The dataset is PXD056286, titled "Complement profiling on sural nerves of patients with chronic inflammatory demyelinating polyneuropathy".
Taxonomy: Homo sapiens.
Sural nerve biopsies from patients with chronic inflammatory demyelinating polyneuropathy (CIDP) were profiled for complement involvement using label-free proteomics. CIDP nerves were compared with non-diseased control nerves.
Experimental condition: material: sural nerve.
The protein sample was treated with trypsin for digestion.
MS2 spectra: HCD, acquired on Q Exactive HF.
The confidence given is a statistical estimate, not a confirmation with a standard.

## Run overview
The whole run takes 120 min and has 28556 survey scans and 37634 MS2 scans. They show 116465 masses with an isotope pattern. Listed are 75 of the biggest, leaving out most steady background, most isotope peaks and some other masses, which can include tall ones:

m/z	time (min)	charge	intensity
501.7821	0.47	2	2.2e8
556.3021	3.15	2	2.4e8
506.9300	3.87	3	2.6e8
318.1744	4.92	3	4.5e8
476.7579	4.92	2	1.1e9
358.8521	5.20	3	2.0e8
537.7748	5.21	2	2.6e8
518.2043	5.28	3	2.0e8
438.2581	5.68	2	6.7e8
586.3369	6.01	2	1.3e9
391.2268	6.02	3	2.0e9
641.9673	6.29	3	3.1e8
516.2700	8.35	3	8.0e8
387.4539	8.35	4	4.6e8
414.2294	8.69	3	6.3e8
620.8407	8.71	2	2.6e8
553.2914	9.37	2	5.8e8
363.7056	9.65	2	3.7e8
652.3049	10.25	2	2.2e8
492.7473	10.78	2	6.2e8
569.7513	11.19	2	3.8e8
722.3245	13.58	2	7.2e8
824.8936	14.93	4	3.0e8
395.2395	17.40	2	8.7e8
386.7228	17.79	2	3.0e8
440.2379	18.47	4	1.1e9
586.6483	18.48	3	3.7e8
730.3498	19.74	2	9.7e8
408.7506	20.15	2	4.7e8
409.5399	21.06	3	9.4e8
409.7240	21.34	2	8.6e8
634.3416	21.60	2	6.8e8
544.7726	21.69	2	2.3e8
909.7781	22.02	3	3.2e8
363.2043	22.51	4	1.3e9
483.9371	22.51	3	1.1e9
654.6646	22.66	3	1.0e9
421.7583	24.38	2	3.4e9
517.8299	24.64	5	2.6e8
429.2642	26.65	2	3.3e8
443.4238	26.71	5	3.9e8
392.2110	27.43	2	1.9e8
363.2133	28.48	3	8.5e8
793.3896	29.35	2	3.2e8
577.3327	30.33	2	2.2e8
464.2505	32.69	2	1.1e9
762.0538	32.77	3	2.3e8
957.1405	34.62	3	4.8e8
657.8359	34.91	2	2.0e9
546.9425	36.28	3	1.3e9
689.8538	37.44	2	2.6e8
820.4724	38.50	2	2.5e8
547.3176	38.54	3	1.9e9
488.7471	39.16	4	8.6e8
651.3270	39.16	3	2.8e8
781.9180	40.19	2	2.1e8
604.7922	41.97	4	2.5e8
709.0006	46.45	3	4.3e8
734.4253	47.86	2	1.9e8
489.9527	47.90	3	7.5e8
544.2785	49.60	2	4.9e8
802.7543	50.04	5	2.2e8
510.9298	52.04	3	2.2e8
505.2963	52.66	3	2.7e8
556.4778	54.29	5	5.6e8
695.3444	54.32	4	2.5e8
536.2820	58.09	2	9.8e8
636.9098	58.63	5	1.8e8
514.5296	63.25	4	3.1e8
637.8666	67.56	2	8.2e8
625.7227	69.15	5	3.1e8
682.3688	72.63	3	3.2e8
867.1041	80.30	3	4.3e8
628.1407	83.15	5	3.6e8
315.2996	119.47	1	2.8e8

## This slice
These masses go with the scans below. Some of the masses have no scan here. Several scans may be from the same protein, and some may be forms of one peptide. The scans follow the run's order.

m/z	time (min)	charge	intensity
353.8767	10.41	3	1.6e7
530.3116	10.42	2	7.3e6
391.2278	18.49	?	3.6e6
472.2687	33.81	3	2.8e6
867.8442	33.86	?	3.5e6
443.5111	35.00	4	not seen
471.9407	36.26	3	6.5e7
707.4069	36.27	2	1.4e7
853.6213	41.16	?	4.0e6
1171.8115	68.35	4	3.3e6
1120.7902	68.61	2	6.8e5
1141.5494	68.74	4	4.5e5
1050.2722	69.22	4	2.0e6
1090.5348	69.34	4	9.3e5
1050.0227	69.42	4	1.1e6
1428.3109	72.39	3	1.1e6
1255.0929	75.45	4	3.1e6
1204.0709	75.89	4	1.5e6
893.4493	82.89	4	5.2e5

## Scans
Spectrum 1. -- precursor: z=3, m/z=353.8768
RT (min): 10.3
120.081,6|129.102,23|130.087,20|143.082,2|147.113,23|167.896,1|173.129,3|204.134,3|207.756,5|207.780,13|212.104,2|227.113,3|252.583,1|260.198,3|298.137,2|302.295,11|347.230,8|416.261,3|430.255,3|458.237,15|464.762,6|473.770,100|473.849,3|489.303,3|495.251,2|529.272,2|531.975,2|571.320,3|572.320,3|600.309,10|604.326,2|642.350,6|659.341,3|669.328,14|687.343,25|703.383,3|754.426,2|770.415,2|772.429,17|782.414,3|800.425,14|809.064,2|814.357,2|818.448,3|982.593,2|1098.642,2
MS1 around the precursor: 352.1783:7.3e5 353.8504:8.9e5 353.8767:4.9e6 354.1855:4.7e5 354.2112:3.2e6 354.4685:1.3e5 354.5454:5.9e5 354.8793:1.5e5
Best match: ISRVDAASLK (99%)
Protein: Decorin (DCN, P07585)
Fragment ions: 129.102 y1-H2O, 130.087 y1-NH3, 143.082 int. AA, 147.113 y1, 173.129 a2, 260.198 y2, 347.230 y3, 430.255 y8^2, 458.237 int. SRVD, 464.762 y9-H2O^2, 473.770 y9^2, 489.303 y5, 571.320 b5, 604.326 y6, 642.350 b6, 772.429 a8, 782.414 b8-H2O, 800.425 b8

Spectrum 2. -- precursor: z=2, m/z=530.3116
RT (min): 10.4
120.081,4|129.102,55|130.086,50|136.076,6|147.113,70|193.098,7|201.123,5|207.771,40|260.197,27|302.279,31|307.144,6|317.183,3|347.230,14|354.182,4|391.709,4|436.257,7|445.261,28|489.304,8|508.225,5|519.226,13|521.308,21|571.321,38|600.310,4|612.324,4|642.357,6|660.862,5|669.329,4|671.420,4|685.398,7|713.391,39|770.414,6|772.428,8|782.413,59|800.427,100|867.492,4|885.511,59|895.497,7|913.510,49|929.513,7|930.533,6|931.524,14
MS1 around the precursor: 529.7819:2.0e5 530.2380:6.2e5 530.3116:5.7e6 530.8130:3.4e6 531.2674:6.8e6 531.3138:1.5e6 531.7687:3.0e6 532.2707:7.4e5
The same neutral mass as scan 1, at another charge and at about the same time. The peaks in common include that scan's b5, b6, b8, y1, y2, y3 and y5.
Best match: ISRVDAASLK (99%)
Protein: Decorin (DCN, P07585)
Fragment ions: 129.102 y1-H2O, 130.086 y1-NH3, 147.113 y1, 201.123 b2, 260.197 y2, 347.230 y3, 391.709 b8-H2O^2, 489.304 y5, 521.308 precursor-H2O^2, 571.321 b5, 642.357 b6, 685.398 a7, 713.391 b7, 772.428 a8, 782.413 b8-H2O, 800.427 b8, 885.511 a9, 895.497 b9-H2O, 913.510 b9, 929.513 y9-NH3

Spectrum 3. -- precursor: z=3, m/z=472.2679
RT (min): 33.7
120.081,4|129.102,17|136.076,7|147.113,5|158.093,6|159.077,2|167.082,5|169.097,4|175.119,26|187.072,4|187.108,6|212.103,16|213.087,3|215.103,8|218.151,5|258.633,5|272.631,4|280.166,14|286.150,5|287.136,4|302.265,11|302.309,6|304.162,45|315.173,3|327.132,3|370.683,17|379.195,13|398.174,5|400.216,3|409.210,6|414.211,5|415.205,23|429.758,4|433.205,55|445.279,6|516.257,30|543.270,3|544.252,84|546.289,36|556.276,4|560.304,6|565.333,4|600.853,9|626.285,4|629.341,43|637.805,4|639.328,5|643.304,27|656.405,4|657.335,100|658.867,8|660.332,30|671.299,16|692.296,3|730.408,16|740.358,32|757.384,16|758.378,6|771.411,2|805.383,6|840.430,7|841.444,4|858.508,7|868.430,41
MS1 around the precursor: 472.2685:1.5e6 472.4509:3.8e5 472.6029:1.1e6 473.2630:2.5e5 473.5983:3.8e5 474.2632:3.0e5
Best match: VDAASLKGLN(+0.98)NLAK (85%); or none of these (15%)
Protein: Decorin (DCN, P07585)
Fragment ions: 129.102 y1-H2O, 147.113 y1, 187.108 a2, 215.103 b2, 218.151 y2, 429.758 y8^2, 445.279 y4, 560.304 y5, 565.333 y11^2, 600.853 y12^2, 730.408 y7, 858.508 y8

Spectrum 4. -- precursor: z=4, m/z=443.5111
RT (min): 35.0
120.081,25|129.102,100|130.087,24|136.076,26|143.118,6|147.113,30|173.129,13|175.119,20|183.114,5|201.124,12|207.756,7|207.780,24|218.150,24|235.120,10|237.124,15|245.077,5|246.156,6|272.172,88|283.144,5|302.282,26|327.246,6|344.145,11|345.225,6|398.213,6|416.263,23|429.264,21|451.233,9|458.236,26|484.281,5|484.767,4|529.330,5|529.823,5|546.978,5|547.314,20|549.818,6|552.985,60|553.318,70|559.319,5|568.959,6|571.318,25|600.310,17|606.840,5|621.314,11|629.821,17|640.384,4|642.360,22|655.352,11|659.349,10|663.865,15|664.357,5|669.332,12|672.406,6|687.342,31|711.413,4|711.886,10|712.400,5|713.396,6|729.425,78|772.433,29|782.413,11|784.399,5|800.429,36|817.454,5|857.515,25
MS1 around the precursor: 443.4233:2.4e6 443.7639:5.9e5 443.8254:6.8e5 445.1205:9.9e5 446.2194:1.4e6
Best match: ISRVDAASLKGLNNLAK at M+1 (99%)
Protein: Decorin (DCN, P07585)
Fragment ions: 129.102 y1-H2O, 130.087 y1-NH3, 147.113 y1, 173.129 a2, 183.114 b2-H2O, 201.124 b2, 218.150 y2, 429.264 y8^2, 458.236 int. SRVD, 549.818 b11^2, 552.985 y16^3, 553.318 b5-H2O, 559.319 y5, 571.318 b5, 642.360 b6, 672.406 y6, 711.886 b14-NH3^2, 712.400 y7-NH3, 713.396 b7, 729.425 y7, 772.433 a8, 782.413 b8-H2O, 800.429 b8, 857.515 y8

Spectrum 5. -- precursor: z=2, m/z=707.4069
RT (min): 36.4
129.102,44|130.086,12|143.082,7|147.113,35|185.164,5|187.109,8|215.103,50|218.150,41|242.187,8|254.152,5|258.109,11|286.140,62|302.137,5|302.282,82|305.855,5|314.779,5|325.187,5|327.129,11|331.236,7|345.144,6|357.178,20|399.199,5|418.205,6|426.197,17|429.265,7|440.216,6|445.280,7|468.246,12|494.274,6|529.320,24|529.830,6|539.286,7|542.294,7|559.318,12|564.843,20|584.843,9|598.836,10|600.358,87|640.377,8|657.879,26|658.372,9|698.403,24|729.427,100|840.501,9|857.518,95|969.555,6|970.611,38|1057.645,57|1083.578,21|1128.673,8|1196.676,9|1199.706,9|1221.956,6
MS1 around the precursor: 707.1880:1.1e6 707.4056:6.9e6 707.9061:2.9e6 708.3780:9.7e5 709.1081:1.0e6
Compared with scan 3, this peptide measures about 0.98 Da lighter. Shared peaks include that scan's b2, y1, y2 and y4. Shifted by that mass, divided by the ion's charge: that scan's y5 to 559.318, y7 to 729.427, y8 to 857.518, y8^2 to 429.265, y11^2 to 564.843.
Best match: VDAASLKGLNNLAK (99%)
Protein: Decorin (DCN, P07585)
Fragment ions: 129.102 y1-H2O, 130.086 y1-NH3, 143.082 int. AA, 147.113 y1, 187.109 a2, 215.103 b2, 218.150 y2, 242.187 int. LK, 258.109 int. DAA, 286.140 b3, 331.236 y3, 345.144 int. DAAS, 357.178 b4, 399.199 int. GLNN, 426.197 b5-H2O, 429.265 y8^2, 445.280 y4, 529.320 y10^2, 539.286 b6-H2O, 542.294 b11^2, 559.318 y5, 564.843 y11^2, 598.836 b12^2, 600.358 y12^2, 657.879 y13^2, 698.403 precursor-H2O^2, 729.427 y7, 840.501 y8-NH3, 857.518 y8, 969.555 b10, 970.611 y9, 1057.645 y10, 1083.578 b11, 1128.673 y11, 1196.676 b12, 1199.706 y12

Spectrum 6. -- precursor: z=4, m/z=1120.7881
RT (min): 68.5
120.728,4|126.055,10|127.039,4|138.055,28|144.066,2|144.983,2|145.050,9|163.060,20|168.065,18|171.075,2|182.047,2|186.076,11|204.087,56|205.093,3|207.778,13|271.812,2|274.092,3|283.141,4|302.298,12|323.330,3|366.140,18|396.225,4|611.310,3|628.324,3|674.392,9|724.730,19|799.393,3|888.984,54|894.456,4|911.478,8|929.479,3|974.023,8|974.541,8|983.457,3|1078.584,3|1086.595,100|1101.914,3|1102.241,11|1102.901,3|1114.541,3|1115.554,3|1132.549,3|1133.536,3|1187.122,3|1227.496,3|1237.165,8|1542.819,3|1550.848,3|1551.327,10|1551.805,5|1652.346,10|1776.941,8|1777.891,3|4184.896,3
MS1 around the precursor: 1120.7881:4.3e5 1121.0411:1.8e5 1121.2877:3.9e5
Best match: unknown

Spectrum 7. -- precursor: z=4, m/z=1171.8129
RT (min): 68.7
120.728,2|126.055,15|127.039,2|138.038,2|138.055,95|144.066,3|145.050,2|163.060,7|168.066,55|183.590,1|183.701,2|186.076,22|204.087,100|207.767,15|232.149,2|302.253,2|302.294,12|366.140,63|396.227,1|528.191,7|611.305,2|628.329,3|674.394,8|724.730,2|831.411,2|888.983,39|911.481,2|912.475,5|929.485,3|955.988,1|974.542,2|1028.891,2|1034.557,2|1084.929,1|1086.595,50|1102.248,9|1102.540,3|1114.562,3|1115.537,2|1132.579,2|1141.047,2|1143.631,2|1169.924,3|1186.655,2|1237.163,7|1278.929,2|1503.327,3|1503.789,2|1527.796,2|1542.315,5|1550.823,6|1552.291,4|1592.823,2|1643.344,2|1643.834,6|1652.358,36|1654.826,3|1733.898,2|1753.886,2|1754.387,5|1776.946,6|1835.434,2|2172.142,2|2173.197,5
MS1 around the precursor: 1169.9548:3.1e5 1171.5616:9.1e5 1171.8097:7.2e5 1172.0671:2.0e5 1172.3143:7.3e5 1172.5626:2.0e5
Best match: no reliable match

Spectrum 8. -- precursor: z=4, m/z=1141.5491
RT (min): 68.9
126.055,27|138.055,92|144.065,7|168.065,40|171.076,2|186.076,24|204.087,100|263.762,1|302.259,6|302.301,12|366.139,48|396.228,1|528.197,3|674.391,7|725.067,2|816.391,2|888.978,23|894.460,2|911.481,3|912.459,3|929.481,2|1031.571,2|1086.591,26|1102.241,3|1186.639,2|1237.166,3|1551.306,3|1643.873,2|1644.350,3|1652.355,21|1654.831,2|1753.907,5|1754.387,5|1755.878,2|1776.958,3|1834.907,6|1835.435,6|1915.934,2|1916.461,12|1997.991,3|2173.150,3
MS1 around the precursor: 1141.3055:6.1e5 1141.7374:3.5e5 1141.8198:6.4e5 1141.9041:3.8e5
Best match: no reliable match

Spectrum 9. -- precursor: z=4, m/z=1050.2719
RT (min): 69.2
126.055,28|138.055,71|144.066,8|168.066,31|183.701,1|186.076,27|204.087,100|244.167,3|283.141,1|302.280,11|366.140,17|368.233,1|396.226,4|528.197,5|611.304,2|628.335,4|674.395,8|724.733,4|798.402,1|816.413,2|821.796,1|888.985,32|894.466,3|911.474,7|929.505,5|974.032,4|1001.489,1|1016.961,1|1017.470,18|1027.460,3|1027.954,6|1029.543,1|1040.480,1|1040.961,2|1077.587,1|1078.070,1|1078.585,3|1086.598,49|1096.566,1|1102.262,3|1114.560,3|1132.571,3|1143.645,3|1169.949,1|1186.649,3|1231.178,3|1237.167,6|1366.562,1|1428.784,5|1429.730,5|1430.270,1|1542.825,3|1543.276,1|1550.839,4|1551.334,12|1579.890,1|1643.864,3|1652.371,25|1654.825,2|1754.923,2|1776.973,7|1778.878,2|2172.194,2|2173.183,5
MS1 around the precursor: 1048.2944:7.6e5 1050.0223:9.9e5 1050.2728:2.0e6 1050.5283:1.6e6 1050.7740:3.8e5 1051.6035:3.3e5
Best match: IADTN(+1095.40)ITSIPQGLPPSLTELHLDGNKISR at M+2 (90%)
Protein: Decorin (DCN, P07585)
Fragment ions: 138.055 oxonium HexNAc fragment, 144.066 oxonium HexNAc fragment, 168.066 oxonium HexNAc-2H2O, 186.076 oxonium HexNAc-H2O, 204.087 oxonium HexNAc, 283.141 int. PQG, 366.140 oxonium HexHexNAc, 396.226 int. IPQG, 528.197 oxonium Hex2HexNAc, 611.304 b6-NH3, 628.335 b6, 674.395 y6, 724.733 y20^3, 798.402 b8-H2O, 816.413 b8, 888.985 y16^2, 911.474 b9-H2O, 929.505 b9, 974.032 y18^2, 1029.543 y19-NH3^2, 1077.587 y20-H2O^2, 1078.070 y20-NH3^2, 1086.598 y20^2, 1186.649 y22^2, 1237.167 y23^2, 1550.839 Y0^2, 1551.334 Y0^2 M+1, 1652.371 Y1^2, 1776.973 y16, 2172.194 y20, 2173.183 y20 M+1

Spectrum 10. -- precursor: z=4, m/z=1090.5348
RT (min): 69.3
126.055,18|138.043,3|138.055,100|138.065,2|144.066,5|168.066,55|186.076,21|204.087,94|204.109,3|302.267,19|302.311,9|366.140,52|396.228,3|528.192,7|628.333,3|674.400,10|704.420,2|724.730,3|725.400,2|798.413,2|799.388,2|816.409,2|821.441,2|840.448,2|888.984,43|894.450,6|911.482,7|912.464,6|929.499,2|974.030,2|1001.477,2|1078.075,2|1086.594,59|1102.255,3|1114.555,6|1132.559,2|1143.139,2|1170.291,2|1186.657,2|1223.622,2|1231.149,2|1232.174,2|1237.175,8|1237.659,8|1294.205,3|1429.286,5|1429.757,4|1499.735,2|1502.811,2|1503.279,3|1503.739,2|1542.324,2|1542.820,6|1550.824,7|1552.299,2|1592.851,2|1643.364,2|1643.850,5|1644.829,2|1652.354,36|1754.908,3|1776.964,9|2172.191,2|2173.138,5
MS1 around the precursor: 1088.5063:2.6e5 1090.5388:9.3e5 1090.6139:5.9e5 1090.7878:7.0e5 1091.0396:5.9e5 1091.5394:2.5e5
Best match: IADTN(+1257.45)ITSIPQGLPPSLTELHLDGNKISR at M+1 (90%)
Protein: Decorin (DCN, P07585)
Fragment ions: 138.055 oxonium HexNAc fragment, 144.066 oxonium HexNAc fragment, 168.066 oxonium HexNAc-2H2O, 186.076 oxonium HexNAc-H2O, 204.087 oxonium HexNAc, 366.140 oxonium HexHexNAc, 396.228 int. IPQG, 528.192 oxonium Hex2HexNAc, 628.333 b6, 674.400 y6, 724.730 y20^3, 798.413 b8-H2O, 799.388 b8-NH3, 816.409 b8, 840.448 y15^2, 888.984 y16^2, 911.482 b9-H2O, 912.464 b9-NH3, 929.499 b9, 974.030 y18^2, 1078.075 y20-NH3^2, 1086.594 y20^2, 1143.139 y21^2, 1186.657 y22^2, 1223.622 Y3^3, 1237.175 y23^2, 1550.824 Y0^2, 1652.354 Y1^2, 1776.964 y16, 2172.191 y20

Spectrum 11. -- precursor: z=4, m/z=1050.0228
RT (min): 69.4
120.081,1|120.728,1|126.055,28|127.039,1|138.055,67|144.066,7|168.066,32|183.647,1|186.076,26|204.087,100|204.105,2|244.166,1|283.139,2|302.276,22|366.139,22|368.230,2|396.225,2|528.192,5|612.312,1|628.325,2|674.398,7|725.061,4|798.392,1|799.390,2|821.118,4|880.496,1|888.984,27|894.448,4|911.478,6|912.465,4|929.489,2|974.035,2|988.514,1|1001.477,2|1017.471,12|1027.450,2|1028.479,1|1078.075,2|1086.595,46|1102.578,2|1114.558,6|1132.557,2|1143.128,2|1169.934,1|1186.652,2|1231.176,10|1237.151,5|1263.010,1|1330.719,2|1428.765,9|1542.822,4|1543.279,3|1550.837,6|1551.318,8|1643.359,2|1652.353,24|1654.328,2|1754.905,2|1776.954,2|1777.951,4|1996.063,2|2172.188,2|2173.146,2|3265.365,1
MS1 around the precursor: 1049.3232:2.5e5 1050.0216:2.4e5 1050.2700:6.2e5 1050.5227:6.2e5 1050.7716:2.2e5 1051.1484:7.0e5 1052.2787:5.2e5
Best match: IADTN(+1095.40)ITSIPQGLPPSLTELHLDGNKISR at M+1 (90%)
Protein: Decorin (DCN, P07585)
Fragment ions: 138.055 oxonium HexNAc fragment, 144.066 oxonium HexNAc fragment, 168.066 oxonium HexNAc-2H2O, 186.076 oxonium HexNAc-H2O, 204.087 oxonium HexNAc, 283.139 int. PQG, 366.139 oxonium HexHexNAc, 396.225 int. IPQG, 528.192 oxonium Hex2HexNAc, 628.325 b6, 674.398 y6, 798.392 b8-H2O, 799.390 b8-NH3, 888.984 y16^2, 911.478 b9-H2O, 912.465 b9-NH3, 929.489 b9, 974.035 y18^2, 1078.075 y20-NH3^2, 1086.595 y20^2, 1143.128 y21^2, 1186.652 y22^2, 1237.151 y23^2, 1550.837 Y0^2, 1652.353 Y1^2, 1776.954 y16, 1777.951 y16 M+1, 2172.188 y20

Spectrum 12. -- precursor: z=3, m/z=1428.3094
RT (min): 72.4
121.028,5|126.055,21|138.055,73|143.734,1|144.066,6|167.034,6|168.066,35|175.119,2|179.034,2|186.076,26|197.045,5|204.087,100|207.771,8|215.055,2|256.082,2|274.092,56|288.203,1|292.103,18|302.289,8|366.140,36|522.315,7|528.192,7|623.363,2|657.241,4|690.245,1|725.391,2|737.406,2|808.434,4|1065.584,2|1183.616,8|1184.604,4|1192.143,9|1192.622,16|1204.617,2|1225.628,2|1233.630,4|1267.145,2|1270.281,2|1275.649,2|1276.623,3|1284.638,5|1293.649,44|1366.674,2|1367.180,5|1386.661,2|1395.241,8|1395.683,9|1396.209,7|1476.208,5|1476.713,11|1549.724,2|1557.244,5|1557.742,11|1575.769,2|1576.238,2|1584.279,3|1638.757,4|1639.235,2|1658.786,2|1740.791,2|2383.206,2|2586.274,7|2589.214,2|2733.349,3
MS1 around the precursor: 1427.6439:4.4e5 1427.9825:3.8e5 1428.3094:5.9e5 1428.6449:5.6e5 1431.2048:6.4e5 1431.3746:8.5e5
Best match: unidentified

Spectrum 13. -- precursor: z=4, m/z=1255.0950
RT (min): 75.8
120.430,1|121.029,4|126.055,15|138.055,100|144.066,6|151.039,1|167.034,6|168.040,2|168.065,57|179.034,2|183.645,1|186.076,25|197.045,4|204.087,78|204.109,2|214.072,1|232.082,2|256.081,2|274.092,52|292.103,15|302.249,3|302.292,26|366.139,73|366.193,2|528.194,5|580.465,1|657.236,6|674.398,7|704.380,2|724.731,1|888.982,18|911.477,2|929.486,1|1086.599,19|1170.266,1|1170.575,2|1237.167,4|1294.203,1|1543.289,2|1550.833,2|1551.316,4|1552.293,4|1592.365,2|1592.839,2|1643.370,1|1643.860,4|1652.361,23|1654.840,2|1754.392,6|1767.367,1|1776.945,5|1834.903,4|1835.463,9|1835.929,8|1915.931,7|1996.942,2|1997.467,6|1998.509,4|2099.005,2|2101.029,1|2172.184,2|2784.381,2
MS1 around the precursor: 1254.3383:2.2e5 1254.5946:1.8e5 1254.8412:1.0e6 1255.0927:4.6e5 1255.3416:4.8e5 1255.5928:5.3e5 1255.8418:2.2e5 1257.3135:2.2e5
Best match: unassigned

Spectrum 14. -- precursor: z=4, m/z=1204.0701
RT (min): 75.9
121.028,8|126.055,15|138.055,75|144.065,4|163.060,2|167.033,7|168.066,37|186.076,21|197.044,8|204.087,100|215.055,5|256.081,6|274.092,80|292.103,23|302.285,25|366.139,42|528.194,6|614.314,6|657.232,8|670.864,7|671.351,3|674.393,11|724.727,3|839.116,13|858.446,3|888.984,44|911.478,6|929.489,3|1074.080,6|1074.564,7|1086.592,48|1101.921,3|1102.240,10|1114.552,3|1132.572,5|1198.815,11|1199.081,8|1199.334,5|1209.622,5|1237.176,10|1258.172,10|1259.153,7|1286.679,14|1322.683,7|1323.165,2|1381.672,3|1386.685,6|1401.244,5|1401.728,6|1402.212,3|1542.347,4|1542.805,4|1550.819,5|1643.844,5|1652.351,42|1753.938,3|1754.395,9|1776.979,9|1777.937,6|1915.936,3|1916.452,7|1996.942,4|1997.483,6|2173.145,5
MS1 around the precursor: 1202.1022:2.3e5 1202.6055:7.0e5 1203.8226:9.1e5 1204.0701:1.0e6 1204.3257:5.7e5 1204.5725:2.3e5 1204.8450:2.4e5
Best match: no reliable match

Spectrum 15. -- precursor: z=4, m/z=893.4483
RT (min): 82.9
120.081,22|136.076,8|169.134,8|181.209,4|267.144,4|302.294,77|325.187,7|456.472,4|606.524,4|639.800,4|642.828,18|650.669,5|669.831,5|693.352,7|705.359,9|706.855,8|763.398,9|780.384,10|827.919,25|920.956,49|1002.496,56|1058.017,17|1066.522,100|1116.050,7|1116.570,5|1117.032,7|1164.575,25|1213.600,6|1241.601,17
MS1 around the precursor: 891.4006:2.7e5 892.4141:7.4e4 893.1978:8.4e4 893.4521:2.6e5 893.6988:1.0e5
Best match: KASYSGVSLFSNPVQYWEIQPSTFRC(+57.02)VYVR at M+2 (90%)
Protein: Decorin (DCN, P07585)
Fragment ions: 120.081 immonium F, 136.076 immonium Y, 325.187 int. PVQ, 642.828 y10^2, 669.831 b13^2, 693.352 b7, 706.855 y11^2, 763.398 y12^2, 780.384 b8, 827.919 y13^2, 920.956 y14^2, 1002.496 y15^2, 1058.017 y16-NH3^2, 1066.522 y16^2, 1116.050 y17^2, 1164.575 y18^2, 1241.601 b12

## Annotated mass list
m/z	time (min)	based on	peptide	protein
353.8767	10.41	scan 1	ISRVDAASLK	DCN
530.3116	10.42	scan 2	ISRVDAASLK	DCN
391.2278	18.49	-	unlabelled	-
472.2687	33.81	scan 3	VDAASLKGLN(+0.98)NLAK	DCN
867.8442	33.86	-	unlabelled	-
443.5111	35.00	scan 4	ISRVDAASLKGLNNLAK at M+1	DCN
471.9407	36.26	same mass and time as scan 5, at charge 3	VDAASLKGLNNLAK	DCN
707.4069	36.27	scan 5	VDAASLKGLNNLAK	DCN
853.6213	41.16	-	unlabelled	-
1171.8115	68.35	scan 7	unlabelled	-
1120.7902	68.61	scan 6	unlabelled	-
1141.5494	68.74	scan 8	unlabelled	-
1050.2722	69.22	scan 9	IADTN(+1095.40)ITSIPQGLPPSLTELHLDGNKISR at M+2	DCN
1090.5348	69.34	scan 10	IADTN(+1257.45)ITSIPQGLPPSLTELHLDGNKISR at M+1	DCN
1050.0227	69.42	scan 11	IADTN(+1095.40)ITSIPQGLPPSLTELHLDGNKISR at M+1	DCN
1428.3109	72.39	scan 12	unlabelled	-
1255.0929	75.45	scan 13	unlabelled	-
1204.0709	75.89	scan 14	unlabelled	-
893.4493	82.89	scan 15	KASYSGVSLFSNPVQYWEIQPSTFRC(+57.02)VYVR at M+2	DCN

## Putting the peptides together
- Scans 1, 2, 3, 4, 5, 9, 10, 11 and 15: 5 peptides of Decorin (DCN, P07585). These scans cover residues 207-249 and 321-350 of its 359 residues.